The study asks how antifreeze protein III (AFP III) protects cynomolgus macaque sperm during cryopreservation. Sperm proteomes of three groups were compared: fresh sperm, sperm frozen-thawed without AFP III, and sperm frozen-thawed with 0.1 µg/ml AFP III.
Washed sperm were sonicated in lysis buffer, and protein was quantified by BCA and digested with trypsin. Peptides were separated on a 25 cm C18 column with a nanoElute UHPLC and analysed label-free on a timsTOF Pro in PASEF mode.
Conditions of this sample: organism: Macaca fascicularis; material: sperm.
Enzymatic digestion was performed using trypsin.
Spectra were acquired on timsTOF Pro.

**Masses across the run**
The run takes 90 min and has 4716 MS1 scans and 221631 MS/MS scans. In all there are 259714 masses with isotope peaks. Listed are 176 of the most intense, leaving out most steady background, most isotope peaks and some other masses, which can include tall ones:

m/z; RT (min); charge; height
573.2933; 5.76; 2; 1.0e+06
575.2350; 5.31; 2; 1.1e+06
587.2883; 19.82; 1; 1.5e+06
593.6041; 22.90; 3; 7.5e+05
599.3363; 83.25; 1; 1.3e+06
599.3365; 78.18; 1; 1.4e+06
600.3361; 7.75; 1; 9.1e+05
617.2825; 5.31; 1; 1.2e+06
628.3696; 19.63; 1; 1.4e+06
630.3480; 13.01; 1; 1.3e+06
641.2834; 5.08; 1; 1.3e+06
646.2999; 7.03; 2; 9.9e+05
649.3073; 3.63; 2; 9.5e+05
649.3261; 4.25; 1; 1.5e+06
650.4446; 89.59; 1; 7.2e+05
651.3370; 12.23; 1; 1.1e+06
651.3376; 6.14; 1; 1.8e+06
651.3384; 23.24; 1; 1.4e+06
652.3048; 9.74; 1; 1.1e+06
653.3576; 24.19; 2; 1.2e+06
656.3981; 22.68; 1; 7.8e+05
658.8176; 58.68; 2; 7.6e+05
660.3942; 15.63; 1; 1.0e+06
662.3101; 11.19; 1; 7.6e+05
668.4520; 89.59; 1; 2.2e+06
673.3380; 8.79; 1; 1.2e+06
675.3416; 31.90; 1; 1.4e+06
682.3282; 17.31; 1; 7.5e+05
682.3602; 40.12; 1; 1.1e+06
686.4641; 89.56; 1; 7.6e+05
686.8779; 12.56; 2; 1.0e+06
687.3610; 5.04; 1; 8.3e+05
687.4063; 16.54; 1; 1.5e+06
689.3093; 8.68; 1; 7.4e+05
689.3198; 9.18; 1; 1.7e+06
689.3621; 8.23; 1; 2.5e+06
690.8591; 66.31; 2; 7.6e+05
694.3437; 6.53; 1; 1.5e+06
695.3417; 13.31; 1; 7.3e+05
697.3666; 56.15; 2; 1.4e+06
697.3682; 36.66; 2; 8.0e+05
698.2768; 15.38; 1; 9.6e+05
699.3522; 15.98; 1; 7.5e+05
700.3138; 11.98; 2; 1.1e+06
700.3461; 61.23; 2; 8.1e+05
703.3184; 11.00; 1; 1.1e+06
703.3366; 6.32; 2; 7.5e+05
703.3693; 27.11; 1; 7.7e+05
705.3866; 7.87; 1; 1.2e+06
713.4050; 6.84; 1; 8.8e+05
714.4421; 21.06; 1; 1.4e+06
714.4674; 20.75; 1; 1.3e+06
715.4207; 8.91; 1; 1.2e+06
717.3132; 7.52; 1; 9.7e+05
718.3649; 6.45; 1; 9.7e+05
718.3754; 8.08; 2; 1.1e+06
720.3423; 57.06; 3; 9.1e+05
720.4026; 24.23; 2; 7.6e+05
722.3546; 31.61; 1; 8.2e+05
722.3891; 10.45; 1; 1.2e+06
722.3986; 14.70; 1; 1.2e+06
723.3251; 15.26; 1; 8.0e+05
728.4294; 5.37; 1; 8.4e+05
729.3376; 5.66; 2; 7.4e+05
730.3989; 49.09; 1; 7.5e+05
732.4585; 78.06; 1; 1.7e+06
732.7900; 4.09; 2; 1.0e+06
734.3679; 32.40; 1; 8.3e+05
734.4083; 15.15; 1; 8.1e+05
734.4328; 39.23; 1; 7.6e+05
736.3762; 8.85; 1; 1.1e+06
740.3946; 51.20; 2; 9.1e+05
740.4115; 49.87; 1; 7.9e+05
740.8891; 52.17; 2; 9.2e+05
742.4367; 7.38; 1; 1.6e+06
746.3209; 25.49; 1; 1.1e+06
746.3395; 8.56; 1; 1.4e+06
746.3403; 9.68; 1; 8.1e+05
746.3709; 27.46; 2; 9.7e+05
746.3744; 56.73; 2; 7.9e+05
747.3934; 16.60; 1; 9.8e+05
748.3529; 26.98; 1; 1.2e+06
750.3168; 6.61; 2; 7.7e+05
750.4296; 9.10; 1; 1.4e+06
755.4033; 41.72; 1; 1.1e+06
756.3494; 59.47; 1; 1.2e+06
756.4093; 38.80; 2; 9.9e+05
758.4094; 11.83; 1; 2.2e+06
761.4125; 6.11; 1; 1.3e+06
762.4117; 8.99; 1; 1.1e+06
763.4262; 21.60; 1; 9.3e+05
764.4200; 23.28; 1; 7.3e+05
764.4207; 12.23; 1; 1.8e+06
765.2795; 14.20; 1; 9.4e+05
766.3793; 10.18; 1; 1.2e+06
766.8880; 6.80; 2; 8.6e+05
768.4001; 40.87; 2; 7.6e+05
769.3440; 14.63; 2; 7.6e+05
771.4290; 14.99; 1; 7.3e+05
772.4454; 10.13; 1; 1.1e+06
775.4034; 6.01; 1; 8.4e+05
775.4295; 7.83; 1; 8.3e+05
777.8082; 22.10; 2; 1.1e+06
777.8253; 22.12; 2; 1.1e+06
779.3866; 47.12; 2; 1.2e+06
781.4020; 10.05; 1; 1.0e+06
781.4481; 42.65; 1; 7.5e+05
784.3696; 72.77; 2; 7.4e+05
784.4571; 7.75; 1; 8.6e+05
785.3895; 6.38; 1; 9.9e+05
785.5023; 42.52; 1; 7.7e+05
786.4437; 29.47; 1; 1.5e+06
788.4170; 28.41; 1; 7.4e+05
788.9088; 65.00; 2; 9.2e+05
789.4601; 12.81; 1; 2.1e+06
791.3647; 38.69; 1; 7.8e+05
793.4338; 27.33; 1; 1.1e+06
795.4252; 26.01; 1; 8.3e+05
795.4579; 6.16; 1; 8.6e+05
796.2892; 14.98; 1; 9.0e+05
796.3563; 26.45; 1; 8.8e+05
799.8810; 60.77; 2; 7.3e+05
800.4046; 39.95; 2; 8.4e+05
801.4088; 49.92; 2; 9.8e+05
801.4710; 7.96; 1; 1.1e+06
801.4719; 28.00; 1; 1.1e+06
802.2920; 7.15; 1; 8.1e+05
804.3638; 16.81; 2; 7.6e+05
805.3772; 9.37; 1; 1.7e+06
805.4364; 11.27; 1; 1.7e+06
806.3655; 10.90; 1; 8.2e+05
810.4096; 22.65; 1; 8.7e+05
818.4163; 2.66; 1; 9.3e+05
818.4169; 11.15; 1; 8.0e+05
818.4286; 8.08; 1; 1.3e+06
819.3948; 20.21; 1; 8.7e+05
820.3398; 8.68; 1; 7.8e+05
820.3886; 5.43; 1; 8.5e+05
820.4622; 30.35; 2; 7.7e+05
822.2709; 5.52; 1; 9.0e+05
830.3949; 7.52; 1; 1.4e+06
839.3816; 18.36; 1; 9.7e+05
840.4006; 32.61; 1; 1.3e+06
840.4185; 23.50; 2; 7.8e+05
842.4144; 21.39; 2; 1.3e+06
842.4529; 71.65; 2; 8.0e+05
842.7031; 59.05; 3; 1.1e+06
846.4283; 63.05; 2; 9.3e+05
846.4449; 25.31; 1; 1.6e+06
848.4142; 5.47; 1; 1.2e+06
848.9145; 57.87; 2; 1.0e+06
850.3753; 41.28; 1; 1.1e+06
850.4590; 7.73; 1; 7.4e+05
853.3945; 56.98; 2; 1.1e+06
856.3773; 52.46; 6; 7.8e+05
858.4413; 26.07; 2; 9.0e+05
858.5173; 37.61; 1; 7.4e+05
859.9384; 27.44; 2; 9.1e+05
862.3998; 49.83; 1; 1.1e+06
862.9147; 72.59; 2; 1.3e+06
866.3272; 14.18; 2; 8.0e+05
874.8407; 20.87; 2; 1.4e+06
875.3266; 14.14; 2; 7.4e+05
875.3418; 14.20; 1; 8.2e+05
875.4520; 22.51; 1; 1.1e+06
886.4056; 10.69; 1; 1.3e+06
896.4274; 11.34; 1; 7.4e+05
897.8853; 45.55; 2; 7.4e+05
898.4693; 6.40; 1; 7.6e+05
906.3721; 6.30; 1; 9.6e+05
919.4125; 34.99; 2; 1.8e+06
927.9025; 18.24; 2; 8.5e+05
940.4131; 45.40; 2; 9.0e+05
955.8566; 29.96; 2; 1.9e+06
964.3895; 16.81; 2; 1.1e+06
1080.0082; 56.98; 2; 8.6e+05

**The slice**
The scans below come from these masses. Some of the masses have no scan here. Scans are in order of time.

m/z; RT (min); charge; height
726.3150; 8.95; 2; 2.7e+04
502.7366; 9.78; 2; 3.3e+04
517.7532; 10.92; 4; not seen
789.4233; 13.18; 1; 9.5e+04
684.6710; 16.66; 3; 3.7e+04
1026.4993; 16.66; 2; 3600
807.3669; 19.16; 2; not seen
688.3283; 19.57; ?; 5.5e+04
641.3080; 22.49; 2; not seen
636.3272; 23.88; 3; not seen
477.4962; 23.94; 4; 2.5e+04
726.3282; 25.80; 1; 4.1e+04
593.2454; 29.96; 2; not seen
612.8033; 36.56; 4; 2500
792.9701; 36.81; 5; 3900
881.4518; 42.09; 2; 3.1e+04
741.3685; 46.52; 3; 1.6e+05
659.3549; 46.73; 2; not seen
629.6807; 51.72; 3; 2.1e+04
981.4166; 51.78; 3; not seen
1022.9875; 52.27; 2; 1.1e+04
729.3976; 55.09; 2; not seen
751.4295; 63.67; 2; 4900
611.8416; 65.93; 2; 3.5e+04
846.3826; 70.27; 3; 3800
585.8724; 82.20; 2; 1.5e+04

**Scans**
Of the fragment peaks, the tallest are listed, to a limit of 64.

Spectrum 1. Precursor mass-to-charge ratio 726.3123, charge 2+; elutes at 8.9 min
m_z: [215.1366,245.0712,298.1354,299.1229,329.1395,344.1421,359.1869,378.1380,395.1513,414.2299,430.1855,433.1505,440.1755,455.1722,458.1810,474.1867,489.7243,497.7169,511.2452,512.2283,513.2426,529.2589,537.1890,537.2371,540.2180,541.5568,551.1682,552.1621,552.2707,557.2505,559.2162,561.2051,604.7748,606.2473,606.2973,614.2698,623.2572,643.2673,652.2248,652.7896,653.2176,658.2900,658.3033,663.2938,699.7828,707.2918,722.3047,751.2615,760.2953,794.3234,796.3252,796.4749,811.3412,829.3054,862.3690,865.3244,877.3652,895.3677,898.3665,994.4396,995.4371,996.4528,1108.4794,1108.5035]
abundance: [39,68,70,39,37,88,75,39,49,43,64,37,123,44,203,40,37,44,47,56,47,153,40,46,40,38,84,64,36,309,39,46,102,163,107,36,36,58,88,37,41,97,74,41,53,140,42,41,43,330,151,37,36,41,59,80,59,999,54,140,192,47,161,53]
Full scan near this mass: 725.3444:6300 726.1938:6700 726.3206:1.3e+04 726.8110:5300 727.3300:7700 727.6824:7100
ID: EDVNVTSTSC(+57.02)DPK, 0.99
Peaks accounted for:
245.0712 → b2
329.1395 → int DVN
344.1421 → b3
359.1869 → y3
414.2299 → int VNVT
430.1855 → a4
440.1755 → b4-H2O
458.1810 → b4
497.7169 → y9++
540.2180 → b5-NH3
557.2505 → b5
606.2473 → y5
652.7896 → y12-H2O++
658.3033 → b6
707.2918 → y6
794.3234 → y7
877.3652 → y8-H2O
895.3677 → y8
994.4396 → y9
1108.4794 → y10

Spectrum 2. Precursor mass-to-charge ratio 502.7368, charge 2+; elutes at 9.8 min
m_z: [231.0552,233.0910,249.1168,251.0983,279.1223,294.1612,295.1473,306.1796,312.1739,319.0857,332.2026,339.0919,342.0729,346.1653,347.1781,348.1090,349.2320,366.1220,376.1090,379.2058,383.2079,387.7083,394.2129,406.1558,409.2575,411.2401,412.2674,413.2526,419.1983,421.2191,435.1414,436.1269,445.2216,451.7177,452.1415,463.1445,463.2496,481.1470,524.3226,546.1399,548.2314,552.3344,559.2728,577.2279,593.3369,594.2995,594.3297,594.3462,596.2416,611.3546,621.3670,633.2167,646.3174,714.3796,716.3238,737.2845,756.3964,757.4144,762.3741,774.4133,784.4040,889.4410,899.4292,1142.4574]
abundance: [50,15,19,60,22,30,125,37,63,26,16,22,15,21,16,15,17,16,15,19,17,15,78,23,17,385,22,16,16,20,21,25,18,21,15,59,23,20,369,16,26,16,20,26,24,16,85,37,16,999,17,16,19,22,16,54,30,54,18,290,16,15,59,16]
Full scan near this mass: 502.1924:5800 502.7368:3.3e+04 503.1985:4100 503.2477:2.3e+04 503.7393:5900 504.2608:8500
ID: DDYSIVHR, 0.99
Peaks accounted for:
231.0552 → b2
233.0910 → int YS-H2O
251.0983 → int YS
294.1612 → y2-H2O
295.1473 → y2-NH3
306.1796 → y5++
312.1739 → y2
366.1220 → a3
376.1090 → b3-H2O
387.7083 → y6++
394.2129 → y3-NH3
411.2401 → y3
445.2216 → y7++
463.1445 → b4-H2O
463.2496 → int YSIV
481.1470 → b4
524.3226 → y4
593.3369 → y5-H2O
594.3297 → y5-NH3
611.3546 → y5
756.3964 → y6-H2O
774.4133 → y6
889.4410 → y7

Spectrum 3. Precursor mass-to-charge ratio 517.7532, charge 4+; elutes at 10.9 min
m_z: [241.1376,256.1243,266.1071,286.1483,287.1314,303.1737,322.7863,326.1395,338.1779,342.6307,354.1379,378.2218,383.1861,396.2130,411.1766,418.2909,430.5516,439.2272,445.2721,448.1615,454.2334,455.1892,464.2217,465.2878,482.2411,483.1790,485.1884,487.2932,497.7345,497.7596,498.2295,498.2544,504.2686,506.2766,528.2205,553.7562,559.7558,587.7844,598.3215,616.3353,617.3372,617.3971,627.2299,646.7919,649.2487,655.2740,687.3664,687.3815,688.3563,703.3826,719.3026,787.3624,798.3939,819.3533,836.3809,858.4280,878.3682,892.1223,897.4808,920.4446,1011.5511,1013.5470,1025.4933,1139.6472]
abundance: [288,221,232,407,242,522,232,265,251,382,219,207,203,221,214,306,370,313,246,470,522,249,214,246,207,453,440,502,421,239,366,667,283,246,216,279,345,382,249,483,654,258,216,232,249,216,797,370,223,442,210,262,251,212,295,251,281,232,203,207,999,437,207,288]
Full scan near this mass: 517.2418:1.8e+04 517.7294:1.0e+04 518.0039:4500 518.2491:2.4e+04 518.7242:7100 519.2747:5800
ID: AM(+15.99)EVESHEKPQVAEALQR, 0.90
Peaks accounted for:
286.1483 → y2-NH3
303.1737 → y2
354.1379 → int ESH
383.1861 → b4-CH4SO
483.1790 → int ESHE
487.2932 → y4
497.7596 → y9-NH3++
498.2544 → y13+++
506.2766 → y9++
598.3215 → y5-H2O
616.3353 → y5
687.3815 → y6
703.3826 → y12++
897.4808 → y8-NH3
1011.5511 → y9
1139.6472 → y10

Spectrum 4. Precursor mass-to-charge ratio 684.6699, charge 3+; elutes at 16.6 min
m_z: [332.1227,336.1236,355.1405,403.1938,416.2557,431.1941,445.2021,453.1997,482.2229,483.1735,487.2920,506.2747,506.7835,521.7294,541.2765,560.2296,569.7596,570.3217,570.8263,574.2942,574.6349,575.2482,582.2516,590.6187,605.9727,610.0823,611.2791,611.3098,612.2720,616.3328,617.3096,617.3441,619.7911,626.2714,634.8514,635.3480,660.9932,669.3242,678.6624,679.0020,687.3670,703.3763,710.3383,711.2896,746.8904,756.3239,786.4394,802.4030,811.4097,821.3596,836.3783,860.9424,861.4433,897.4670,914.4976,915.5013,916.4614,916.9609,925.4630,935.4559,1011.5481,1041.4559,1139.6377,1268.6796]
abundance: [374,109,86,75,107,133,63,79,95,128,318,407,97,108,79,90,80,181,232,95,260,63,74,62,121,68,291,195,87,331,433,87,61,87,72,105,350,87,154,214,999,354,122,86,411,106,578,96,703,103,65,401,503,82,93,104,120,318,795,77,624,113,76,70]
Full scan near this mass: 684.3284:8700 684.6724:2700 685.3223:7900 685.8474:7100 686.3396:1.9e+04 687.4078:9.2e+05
Compared with scan 3, this peptide measures about 16.00 Da lighter. The peaks in common include scan 3's y4, y5, y6, y9, y9++, y10 and y12++.
ID: AMEVESHEKPQVAEALQR, 0.99
Peaks accounted for:
332.1227 → b3
403.1938 → a4
416.2557 → y3
431.1941 → b4
487.2920 → y4
506.2747 → y9++
560.2296 → b5
569.7596 → b10++
570.3217 → y10++
570.8263 → y10++ iso1
574.2942 → y15+++
616.3328 → y5
617.3096 → y16+++
634.8514 → y11++
635.3480 → y11++ iso1
660.9932 → y17+++
678.6624 → prec-H2O+++
679.0020 → prec-NH3+++
687.3670 → y6
703.3763 → y12++
746.8904 → y13++
786.4394 → y7
802.4030 → y14-H2O++
811.4097 → y14++
860.9424 → y15++
861.4433 → y15++ iso1
897.4670 → y8-NH3
914.4976 → y8
915.5013 → y8 iso1
916.4614 → y16-H2O++
916.9609 → y16-NH3++
925.4630 → y16++
1011.5481 → y9
1041.4559 → b9
1139.6377 → y10
1268.6796 → y11

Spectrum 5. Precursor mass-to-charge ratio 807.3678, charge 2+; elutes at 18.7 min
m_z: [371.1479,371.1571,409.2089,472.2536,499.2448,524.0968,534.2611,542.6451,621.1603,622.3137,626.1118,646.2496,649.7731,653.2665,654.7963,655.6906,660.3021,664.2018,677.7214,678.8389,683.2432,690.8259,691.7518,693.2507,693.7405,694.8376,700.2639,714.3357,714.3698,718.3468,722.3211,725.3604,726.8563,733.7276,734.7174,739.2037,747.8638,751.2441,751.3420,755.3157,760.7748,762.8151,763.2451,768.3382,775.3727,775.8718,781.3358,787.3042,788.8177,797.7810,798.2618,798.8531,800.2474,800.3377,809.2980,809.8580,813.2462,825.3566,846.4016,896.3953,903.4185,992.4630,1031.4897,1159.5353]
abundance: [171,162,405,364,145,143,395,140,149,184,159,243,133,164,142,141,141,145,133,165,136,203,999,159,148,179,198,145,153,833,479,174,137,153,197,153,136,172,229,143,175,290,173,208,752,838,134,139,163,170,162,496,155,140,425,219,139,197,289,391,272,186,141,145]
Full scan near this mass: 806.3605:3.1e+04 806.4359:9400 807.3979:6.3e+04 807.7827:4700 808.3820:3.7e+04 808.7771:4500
ID: LGHM(+15.99)QQGGAPSPFDR, 0.99
Peaks accounted for:
534.2611 → y4
718.3468 → y6
722.3211 → y13++
768.3382 → b7
775.3727 → prec-CH4SO++
775.8718 → prec-CH4SO++ iso1
798.8531 → prec-NH3++
825.3566 → b8
846.4016 → y8
896.3953 → b9
903.4185 → y9
1031.4897 → y10
1159.5353 → y11

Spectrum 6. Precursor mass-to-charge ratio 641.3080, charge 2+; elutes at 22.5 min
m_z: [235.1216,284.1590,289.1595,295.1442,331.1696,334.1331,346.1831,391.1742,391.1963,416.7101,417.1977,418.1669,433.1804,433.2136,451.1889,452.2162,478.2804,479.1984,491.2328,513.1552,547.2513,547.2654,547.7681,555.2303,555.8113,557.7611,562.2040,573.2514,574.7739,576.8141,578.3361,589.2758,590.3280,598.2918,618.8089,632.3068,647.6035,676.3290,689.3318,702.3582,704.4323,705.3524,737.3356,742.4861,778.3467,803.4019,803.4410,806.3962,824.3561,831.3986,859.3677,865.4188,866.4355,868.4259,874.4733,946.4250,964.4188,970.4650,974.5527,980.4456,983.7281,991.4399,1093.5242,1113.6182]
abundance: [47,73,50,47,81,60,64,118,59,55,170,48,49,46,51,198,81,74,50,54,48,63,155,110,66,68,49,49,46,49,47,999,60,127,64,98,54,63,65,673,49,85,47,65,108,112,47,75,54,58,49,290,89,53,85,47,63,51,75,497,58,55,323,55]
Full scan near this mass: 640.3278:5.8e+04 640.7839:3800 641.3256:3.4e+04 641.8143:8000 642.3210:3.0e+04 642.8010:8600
ID: STLDYLHYNR, 0.99
Peaks accounted for:
284.1590 → b3-H2O
289.1595 → y2
417.1977 → b4
433.2136 → y6++
452.2162 → y3
547.2654 → y8++
589.2758 → y4
632.3068 → prec-H2O++
702.3582 → y5
865.4188 → y6
980.4456 → y7
1093.5242 → y8

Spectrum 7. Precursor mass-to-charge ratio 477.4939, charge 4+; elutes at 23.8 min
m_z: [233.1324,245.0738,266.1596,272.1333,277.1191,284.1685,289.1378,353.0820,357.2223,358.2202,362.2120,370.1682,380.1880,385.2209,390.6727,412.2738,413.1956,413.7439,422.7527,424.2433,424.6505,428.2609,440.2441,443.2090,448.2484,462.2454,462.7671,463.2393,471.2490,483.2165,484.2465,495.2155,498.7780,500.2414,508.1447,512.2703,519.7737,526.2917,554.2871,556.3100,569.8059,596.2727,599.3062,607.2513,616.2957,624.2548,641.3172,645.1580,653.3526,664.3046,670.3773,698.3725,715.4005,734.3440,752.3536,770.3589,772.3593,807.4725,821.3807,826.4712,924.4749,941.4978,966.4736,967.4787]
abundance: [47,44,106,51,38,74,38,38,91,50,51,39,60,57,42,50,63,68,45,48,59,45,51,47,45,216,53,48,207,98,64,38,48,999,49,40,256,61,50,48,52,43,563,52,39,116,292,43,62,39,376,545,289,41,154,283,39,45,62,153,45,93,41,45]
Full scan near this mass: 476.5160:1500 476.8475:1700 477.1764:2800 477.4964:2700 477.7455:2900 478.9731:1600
ID: RDIDVVKDPVEDELHK, 0.99
Peaks accounted for:
245.0738 → int ED
266.1596 → y2-H2O
272.1333 → b2
284.1685 → y2
357.2223 → a3
380.1880 → int ELH
385.2209 → b3
413.7439 → b7++
440.2441 → int VKDP
443.2090 → int DIDV
462.2454 → b8-H2O++
471.2490 → b8++
483.2165 → b4-NH3
495.2155 → int DELH
500.2414 → b4
519.7737 → b9++
526.2917 → y4
599.3062 → b5
641.3172 → y5
670.3773 → a6
698.3725 → b6
752.3536 → y6-H2O
770.3589 → y6
826.4712 → b7
924.4749 → b8-NH3
941.4978 → b8
966.4736 → y8
967.4787 → y8 iso1

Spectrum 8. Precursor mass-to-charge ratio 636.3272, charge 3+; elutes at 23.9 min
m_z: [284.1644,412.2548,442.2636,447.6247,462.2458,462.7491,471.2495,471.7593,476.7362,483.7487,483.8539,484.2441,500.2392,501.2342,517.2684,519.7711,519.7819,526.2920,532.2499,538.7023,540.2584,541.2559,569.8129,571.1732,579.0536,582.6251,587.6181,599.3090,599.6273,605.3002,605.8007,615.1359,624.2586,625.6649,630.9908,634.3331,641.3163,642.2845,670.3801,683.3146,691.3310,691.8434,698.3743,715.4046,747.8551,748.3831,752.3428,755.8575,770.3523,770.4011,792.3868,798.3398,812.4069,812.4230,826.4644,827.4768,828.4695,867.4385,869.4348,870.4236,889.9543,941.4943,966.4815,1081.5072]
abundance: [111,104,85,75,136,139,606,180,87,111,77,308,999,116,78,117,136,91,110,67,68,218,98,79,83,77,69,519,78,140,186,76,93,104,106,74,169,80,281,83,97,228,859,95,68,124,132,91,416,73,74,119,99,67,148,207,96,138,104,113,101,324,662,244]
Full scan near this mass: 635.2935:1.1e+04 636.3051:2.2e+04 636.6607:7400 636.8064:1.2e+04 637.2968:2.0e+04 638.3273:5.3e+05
Same neutral mass as scan 7, at another charge and at about the same time. Recurring here: that scan's b8, b8++, b9++, y2, y4, y5, y6 and y8.
ID: RDIDVVKDPVEDELHK, 0.99
Peaks accounted for:
284.1644 → y2
442.2636 → int DVVK
462.2458 → b8-H2O++
462.7491 → b8-H2O++ iso1
471.2495 → b8++
483.7487 → y8++
500.2392 → b4
519.7819 → b9++
526.2920 → y4
532.2499 → y9-H2O++
541.2559 → y9++
599.3090 → b5
605.3002 → y10++
605.8007 → y10++ iso1
641.3163 → y5
670.3801 → a6
683.3146 → int PVEDEL
691.3310 → b12++
698.3743 → b6
752.3428 → y6-H2O
755.8575 → b13++
770.3523 → y6
812.4069 → b14++
826.4644 → b7
867.4385 → y15-NH3++
869.4348 → y7
941.4943 → b8
966.4815 → y8
1081.5072 → y9

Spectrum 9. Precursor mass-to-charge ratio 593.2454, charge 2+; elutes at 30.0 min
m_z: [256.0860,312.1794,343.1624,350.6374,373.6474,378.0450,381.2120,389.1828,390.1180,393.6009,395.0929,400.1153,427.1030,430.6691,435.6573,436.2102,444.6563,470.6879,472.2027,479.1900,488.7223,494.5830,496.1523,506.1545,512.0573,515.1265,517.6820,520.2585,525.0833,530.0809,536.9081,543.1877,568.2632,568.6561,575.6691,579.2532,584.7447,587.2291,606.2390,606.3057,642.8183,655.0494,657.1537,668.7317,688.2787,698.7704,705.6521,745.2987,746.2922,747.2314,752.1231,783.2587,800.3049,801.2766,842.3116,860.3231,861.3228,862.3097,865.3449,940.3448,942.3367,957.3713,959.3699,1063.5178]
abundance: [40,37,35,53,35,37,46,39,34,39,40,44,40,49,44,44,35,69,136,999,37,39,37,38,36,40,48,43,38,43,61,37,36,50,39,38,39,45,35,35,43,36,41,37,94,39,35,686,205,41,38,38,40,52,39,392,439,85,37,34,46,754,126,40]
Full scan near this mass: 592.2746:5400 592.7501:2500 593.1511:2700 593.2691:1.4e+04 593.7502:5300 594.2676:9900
ID: DIPDGTDC(+57.02)HR, 0.99
Peaks accounted for:
312.1794 → y2
430.6691 → y7++
472.2027 → y3
479.1900 → y8++
587.2291 → y4
688.2787 → y5
745.2987 → y6
842.3116 → y7-H2O
860.3231 → y7
940.3448 → y8-NH3
957.3713 → y8

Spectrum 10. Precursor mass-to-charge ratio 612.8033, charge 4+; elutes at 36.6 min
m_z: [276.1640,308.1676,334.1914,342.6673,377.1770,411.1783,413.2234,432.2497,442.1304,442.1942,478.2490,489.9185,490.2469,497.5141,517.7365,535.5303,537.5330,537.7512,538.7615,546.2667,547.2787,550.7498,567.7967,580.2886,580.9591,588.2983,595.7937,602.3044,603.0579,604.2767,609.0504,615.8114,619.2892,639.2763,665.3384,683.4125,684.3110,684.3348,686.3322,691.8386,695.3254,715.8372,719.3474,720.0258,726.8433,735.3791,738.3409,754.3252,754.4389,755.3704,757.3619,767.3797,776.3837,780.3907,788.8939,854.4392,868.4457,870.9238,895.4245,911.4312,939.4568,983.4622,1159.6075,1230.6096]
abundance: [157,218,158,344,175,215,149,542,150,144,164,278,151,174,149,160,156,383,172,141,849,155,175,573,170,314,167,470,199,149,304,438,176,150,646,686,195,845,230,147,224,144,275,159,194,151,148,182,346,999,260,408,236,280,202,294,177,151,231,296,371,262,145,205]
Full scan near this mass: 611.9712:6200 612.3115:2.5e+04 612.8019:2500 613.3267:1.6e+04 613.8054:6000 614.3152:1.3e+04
ID: HIK(+43.01)ATDAMAHVAGFTVAHDVSAR, 0.45; else (+43.01)-HIKATDAMAHVAGFTVAHDVSAR, 0.35
The fragments leave the site open.
Peaks accounted for (best match):
308.1676 → int AHV
342.6673 → y6++
377.1770 → int AGFT
411.1783 → int AMAH
432.2497 → y4
478.2490 → y9++
547.2787 → y5
580.2886 → y11++
615.8114 → y12++
665.3384 → y13++
684.3348 → y6
738.3409 → y7-NH3
755.3704 → y7
780.3907 → b7
854.4392 → y8
911.4312 → b8
1230.6096 → y12

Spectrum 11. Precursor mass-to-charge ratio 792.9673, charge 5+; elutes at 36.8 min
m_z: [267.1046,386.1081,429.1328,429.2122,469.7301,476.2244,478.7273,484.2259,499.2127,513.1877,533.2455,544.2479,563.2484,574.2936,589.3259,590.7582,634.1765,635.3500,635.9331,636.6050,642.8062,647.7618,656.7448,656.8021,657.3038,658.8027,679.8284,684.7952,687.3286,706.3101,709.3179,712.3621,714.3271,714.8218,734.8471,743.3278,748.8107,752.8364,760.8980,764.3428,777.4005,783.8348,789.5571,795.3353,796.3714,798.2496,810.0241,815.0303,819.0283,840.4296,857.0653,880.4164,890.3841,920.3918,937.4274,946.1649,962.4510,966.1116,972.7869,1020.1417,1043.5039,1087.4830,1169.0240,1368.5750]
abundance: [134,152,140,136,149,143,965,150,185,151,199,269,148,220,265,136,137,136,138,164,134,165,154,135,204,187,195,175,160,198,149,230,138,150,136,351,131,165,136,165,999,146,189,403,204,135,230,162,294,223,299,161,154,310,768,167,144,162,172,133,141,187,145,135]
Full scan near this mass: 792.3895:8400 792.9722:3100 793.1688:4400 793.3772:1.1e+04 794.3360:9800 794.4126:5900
ID: GTRC(+57.02)IHSGAM(+15.99)PQNYQDSLGHEVIVNNQC(+57.02)STNSLQK via the M+1 peak, 0.60
Peaks accounted for:
476.2244 → b13+++
533.2455 → y9++
544.2479 → b10++
589.3259 → y5
656.8021 → b12++
657.3038 → b12++ iso1
777.4005 → y7
795.3353 → b14++
819.0283 → b22+++
920.3918 → y8-NH3
937.4274 → y8
1087.4830 → b10

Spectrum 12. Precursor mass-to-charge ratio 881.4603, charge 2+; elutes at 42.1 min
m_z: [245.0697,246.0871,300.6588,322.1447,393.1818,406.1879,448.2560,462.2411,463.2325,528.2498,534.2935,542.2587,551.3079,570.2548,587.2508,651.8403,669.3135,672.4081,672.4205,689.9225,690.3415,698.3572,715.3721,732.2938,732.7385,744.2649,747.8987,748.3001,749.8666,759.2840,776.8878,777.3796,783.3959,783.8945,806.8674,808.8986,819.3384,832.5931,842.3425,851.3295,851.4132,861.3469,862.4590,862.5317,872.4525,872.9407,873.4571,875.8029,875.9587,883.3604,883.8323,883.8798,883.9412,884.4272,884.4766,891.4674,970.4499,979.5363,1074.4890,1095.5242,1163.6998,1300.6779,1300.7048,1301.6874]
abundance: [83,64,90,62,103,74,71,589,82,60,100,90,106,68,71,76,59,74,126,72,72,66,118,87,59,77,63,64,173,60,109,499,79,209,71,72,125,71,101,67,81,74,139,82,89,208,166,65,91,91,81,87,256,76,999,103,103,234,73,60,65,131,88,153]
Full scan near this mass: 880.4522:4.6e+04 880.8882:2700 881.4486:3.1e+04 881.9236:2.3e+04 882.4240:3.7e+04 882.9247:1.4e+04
ID: PVHQPHSLVSEGFTVK, 0.50
Peaks accounted for:
462.2411 → b4
551.3079 → y5
749.8666 → b14-H2O++
872.4525 → prec-H2O++
872.9407 → prec-NH3++
979.5363 → y9
1300.6779 → y12
1301.6874 → y12 iso1

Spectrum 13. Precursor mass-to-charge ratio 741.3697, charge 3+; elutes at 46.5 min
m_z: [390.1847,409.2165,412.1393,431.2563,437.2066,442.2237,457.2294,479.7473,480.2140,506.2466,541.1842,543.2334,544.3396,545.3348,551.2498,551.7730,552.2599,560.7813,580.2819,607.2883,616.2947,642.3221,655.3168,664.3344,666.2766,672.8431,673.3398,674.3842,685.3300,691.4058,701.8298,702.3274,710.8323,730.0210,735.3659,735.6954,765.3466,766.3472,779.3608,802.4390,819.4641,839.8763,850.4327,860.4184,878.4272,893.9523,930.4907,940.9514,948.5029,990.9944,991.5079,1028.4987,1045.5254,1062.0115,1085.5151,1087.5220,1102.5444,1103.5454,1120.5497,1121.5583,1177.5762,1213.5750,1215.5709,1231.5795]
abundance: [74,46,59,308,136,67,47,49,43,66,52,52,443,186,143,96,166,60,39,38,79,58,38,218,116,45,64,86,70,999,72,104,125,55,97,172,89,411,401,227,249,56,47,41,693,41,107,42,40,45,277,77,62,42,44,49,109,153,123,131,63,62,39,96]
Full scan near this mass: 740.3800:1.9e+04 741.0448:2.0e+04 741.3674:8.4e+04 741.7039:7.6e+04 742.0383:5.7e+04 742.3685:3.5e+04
ID: unassigned

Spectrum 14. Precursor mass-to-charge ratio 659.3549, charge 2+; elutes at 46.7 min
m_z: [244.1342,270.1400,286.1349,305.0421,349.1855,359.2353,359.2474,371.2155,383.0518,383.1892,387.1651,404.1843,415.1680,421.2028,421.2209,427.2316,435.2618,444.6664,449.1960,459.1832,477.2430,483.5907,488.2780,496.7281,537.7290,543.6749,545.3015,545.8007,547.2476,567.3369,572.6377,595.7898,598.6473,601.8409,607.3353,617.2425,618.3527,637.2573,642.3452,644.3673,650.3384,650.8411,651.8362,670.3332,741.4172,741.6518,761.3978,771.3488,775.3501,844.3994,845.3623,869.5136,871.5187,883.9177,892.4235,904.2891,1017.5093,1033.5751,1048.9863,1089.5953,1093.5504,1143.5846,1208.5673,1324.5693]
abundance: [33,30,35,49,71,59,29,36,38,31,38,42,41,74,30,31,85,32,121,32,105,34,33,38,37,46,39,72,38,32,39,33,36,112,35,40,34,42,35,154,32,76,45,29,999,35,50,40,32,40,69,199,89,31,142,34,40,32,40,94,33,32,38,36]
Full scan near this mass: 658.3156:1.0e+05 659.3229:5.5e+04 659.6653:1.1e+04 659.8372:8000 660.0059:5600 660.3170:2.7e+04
ID: DLGYKPGVEAIR, 0.99
Peaks accounted for:
286.1349 → b3
349.1855 → int GYK
359.2353 → y3
371.2155 → y7++
383.1892 → int PGVE
421.2028 → a4
435.2618 → y8++
449.1960 → b4
488.2780 → y4
545.3015 → y10++
601.8409 → y11++
644.3673 → y6
650.8411 → prec-NH3++
741.4172 → y7
869.5136 → y8
1089.5953 → y10
1143.5846 → b11

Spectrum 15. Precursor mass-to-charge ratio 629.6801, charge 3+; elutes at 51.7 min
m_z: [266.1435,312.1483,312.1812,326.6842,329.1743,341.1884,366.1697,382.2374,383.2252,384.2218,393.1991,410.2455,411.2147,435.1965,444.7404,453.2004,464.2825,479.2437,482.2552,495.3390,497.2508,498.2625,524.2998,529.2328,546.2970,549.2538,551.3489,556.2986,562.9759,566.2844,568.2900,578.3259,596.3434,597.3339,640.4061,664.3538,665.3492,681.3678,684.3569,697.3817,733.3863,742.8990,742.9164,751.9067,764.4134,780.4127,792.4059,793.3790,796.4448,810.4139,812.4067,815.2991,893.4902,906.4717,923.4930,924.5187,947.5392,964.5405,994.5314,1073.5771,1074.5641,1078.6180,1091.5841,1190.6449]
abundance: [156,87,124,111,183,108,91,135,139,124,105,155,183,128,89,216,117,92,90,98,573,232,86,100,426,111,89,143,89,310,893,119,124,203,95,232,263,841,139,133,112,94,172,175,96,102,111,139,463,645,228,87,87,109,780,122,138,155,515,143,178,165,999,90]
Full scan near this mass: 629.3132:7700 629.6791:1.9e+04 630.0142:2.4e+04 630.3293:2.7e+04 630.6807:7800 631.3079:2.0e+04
ID: ISSVQS(-18.01)IVPALEIANAHR, 0.30; else IS(-18.01)SVQSIVPALEIANAHR, 0.30; else ISS(-18.01)VQSIVPALEIANAHR, 0.30
The fragments leave the site open.
Peaks accounted for (best match):
312.1812 → y2
341.1884 → y6++
479.2437 → y4-H2O
497.2508 → y4
524.2998 → int PALEI
546.2970 → y10++
562.9759 → y16+++
566.2844 → b6-H2O
568.2900 → y5
664.3538 → y6-NH3
681.3678 → y6
697.3817 → b7
792.4059 → y7-H2O
793.3790 → y7-NH3
796.4448 → b8
810.4139 → y7
893.4902 → b9
906.4717 → y8-NH3
923.4930 → y8
964.5405 → b10
994.5314 → y9
1073.5771 → y10-H2O
1074.5641 → y10-NH3
1091.5841 → y10
1190.6449 → y11

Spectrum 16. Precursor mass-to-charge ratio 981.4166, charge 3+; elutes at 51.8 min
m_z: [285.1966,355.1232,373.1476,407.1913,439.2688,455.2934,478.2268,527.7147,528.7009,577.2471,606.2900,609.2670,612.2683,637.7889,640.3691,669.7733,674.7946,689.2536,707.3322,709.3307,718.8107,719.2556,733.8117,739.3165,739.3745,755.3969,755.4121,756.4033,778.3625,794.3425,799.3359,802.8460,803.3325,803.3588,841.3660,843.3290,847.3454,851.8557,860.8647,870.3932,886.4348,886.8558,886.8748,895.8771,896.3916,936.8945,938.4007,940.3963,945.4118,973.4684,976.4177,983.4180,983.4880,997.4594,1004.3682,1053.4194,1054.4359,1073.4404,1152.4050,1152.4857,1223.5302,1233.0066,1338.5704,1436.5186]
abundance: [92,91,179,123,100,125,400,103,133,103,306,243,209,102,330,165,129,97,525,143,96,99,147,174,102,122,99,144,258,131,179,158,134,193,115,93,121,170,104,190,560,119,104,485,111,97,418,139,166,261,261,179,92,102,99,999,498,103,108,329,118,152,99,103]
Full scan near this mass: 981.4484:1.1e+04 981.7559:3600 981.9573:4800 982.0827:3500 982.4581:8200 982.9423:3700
ID: AVIK(+43.01)NADMSEDMQQDAVDC(+57.02)ATQAMEK, 0.45; else (+43.01)-AVIKNADMSEDMQQDAVDC(+57.02)ATQAMEK, 0.35
The fragments leave the site open.
Peaks accounted for (best match):
407.1913 → y3
455.2934 → b4
478.2268 → y4
606.2900 → y5
609.2670 → b11++
612.2683 → y11++
640.3691 → b6
669.7733 → y12++
674.7946 → b12++
707.3322 → y6
733.8117 → y13++
755.3969 → b7
778.3625 → y7
794.3425 → b14-NH3++
802.8460 → b14++
851.8557 → b15-NH3++
886.4348 → b8
886.8748 → b16-H2O++
895.8771 → b16++
936.8945 → b17-NH3++
938.4007 → y8
945.4118 → b17++
973.4684 → b9
1053.4194 → y9
1152.4857 → y10
1223.5302 → y11
1233.0066 → b22++
1338.5704 → y12

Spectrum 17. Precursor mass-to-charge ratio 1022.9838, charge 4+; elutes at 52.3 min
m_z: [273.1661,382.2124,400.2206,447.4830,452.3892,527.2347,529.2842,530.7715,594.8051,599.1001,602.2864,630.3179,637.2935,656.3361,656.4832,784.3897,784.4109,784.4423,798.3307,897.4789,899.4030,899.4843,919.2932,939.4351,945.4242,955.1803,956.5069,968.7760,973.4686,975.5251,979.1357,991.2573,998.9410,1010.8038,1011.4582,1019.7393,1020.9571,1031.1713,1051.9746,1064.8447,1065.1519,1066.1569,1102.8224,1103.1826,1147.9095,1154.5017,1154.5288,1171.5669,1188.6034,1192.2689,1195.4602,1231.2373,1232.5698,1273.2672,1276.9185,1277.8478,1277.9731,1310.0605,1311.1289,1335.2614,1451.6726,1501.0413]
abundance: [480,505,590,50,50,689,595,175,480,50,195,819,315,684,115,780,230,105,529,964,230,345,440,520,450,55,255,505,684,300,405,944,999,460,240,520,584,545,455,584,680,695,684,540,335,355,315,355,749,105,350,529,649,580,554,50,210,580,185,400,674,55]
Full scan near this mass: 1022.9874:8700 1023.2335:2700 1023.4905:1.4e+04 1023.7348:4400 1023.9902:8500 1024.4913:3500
ID: AC(+57.02)HTSQLTPGTPPPSSLHAC(+57.02)TTGEEVLAQYLQQQQPR, 0.90
Peaks accounted for:
400.2206 → y3
527.2347 → b10++
530.7715 → y8++
594.8051 → y9++
630.3179 → y10++
656.3361 → y5
784.4109 → y6
897.4789 → y7
899.4030 → b8
979.1357 → y26+++
1064.8447 → b30+++
1154.5288 → b11
1171.5669 → y9-NH3
1188.6034 → y9
1273.2672 → b35+++

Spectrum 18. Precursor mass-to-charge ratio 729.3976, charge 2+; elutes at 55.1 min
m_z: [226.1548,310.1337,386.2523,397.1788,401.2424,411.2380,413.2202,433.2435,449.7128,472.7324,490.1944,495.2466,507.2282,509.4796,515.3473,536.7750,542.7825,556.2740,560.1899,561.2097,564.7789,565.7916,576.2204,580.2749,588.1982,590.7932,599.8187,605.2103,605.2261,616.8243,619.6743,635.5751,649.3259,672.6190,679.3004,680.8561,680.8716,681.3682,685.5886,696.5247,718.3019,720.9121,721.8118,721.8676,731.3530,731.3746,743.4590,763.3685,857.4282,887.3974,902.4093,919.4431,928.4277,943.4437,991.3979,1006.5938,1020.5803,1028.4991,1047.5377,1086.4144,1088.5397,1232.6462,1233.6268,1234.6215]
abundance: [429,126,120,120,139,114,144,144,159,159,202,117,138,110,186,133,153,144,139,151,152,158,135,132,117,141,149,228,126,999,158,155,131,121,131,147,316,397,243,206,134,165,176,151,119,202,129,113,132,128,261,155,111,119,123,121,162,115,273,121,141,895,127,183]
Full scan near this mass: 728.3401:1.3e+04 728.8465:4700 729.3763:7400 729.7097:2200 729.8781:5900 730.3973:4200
ID: PKPDYNDLLAAIK, 0.99
Peaks accounted for:
226.1548 → b2
515.3473 → y5
590.7932 → b11-H2O++
616.8243 → y11++
680.8716 → y12++
681.3682 → y12++ iso1
718.3019 → int PDYNDL
743.4590 → y7
943.4437 → b8
1020.5803 → y9
1232.6462 → y11

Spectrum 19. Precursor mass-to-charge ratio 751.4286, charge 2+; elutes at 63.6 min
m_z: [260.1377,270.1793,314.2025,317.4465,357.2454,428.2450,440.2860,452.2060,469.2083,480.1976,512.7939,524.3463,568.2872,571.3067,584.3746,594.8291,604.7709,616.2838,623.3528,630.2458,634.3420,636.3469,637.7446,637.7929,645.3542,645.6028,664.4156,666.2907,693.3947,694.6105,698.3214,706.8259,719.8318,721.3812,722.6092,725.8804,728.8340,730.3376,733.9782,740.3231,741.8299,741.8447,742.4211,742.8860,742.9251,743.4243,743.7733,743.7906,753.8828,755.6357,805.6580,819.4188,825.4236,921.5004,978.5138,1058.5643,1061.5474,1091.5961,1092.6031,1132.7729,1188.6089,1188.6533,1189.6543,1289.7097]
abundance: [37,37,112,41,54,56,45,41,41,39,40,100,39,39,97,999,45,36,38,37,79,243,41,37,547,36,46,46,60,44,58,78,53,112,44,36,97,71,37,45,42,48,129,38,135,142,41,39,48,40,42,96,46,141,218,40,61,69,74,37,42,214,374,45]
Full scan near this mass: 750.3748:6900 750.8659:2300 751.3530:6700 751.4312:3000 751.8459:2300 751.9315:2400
ID: VLTPLGSLSWTTVK, 0.90
Peaks accounted for:
314.2025 → b3
524.3463 → b5
594.8291 → y11++
634.3420 → y5
636.3469 → y12-H2O++
645.3542 → y12++
693.3947 → y13-NH3++
721.3812 → y6
742.4211 → prec-H2O++
742.9251 → prec-NH3++
743.4243 → prec-NH3++ iso1
921.5004 → y8
978.5138 → y9
1091.5961 → y10
1092.6031 → y10 iso1
1188.6533 → y11
1289.7097 → y12

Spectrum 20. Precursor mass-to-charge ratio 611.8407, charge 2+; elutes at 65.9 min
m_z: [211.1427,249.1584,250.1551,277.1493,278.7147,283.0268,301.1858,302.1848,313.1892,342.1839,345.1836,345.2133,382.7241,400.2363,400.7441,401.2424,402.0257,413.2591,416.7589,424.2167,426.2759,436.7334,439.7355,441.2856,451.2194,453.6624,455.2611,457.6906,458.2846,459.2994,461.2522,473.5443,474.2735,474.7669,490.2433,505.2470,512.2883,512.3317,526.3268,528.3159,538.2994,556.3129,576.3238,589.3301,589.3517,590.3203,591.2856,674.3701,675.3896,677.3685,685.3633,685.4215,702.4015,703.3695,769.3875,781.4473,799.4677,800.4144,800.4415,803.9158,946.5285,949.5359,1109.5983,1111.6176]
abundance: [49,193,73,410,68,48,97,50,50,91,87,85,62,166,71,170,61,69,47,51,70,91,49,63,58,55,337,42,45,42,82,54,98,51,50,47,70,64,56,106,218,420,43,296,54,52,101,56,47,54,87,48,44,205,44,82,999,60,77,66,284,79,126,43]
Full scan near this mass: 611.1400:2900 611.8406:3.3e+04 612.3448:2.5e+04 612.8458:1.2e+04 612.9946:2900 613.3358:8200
ID: IYFPIMLTPK, 0.99
Peaks accounted for:
249.1584 → a2
277.1493 → b2
345.2133 → y3
400.2363 → y7++
424.2167 → b3
455.2611 → int PIML
458.2846 → y4
556.3129 → int PIMLT
589.3301 → y5
702.4015 → y6
781.4473 → y7-H2O
799.4677 → y7
946.5285 → y8
1109.5983 → y9

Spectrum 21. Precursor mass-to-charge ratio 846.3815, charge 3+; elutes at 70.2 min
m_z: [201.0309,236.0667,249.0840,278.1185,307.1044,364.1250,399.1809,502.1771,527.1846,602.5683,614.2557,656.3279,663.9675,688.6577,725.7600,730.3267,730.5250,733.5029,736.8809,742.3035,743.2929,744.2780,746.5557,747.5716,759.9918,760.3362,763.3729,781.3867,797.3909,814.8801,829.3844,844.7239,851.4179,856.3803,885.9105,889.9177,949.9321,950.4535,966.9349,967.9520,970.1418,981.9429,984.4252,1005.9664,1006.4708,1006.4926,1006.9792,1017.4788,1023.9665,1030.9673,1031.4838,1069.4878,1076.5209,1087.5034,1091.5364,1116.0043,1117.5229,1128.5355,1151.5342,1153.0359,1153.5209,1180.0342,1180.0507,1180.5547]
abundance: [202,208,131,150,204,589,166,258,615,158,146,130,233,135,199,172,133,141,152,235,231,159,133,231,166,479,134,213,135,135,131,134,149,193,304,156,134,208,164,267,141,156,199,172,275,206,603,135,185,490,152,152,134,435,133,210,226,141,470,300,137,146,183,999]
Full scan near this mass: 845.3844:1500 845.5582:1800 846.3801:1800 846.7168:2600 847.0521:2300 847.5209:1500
ID: AGLPC(+57.02)QDLEFVQFHPTGIYGAGC(+57.02), 0.60
Peaks accounted for:
236.0667 → y2
307.1044 → y3
364.1250 → y4
527.1846 → y5
742.3035 → b7
889.9177 → y16-NH3++
984.4252 → b9
1005.9664 → b18++
1006.4708 → b18++ iso1
1006.9792 → b18++ iso2
1087.5034 → b19++
1116.0043 → b20++
1151.5342 → b21++
1180.0507 → b22++

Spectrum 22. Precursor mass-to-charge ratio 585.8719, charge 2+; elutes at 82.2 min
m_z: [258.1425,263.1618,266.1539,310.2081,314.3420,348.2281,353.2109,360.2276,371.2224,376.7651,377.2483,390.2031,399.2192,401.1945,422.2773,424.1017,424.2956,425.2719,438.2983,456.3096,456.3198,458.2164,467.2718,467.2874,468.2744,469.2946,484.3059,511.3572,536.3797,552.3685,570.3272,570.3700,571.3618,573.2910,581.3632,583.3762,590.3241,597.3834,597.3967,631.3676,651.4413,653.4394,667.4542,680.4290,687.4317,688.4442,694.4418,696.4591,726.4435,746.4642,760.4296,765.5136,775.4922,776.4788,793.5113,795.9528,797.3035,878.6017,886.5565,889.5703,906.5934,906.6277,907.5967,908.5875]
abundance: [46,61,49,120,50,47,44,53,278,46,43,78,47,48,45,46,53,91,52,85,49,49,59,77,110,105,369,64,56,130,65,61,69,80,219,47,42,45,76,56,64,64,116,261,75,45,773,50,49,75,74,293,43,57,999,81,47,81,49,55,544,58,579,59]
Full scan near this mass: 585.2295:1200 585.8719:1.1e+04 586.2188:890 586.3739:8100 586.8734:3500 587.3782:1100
ID: KELIPLVLFV, 0.99
Peaks accounted for:
258.1425 → b2
310.2081 → int PLV
353.2109 → b3-H2O
371.2224 → b3
456.3096 → a4
467.2874 → b4-NH3
484.3059 → b4
581.3632 → b5
687.4317 → y6
694.4418 → b6
765.5136 → a7
775.4922 → b7-H2O
776.4788 → b7-NH3
793.5113 → b7
878.6017 → a8
889.5703 → b8-NH3
906.5934 → b8
907.5967 → b8 iso1

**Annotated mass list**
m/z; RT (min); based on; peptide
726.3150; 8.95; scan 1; EDVNVTSTSC(+57.02)DPK
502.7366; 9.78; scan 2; DDYSIVHR
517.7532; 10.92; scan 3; AM(+15.99)EVESHEKPQVAEALQR
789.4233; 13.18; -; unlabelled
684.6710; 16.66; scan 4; AMEVESHEKPQVAEALQR
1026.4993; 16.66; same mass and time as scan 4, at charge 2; AMEVESHEKPQVAEALQR
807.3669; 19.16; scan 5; LGHM(+15.99)QQGGAPSPFDR
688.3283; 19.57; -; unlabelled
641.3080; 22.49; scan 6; STLDYLHYNR
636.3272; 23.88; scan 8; RDIDVVKDPVEDELHK
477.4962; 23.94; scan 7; RDIDVVKDPVEDELHK
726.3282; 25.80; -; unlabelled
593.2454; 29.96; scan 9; DIPDGTDC(+57.02)HR
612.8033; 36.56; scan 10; HIK(+43.01)ATDAMAHVAGFTVAHDVSAR (only a guess)
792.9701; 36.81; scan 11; GTRC(+57.02)IHSGAM(+15.99)PQNYQDSLGHEVIVNNQC(+57.02)STNSLQK via the M+1 peak (uncertain)
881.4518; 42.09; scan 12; PVHQPHSLVSEGFTVK (uncertain)
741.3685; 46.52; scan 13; unlabelled
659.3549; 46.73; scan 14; DLGYKPGVEAIR
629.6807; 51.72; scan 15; ISSVQS(-18.01)IVPALEIANAHR (site uncertain)
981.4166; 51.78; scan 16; AVIK(+43.01)NADMSEDMQQDAVDC(+57.02)ATQAMEK (site uncertain)
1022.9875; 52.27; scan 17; AC(+57.02)HTSQLTPGTPPPSSLHAC(+57.02)TTGEEVLAQYLQQQQPR
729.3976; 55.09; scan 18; PKPDYNDLLAAIK
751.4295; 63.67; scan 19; VLTPLGSLSWTTVK
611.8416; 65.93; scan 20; IYFPIMLTPK
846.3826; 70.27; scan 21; AGLPC(+57.02)QDLEFVQFHPTGIYGAGC(+57.02) (uncertain)
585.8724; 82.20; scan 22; KELIPLVLFV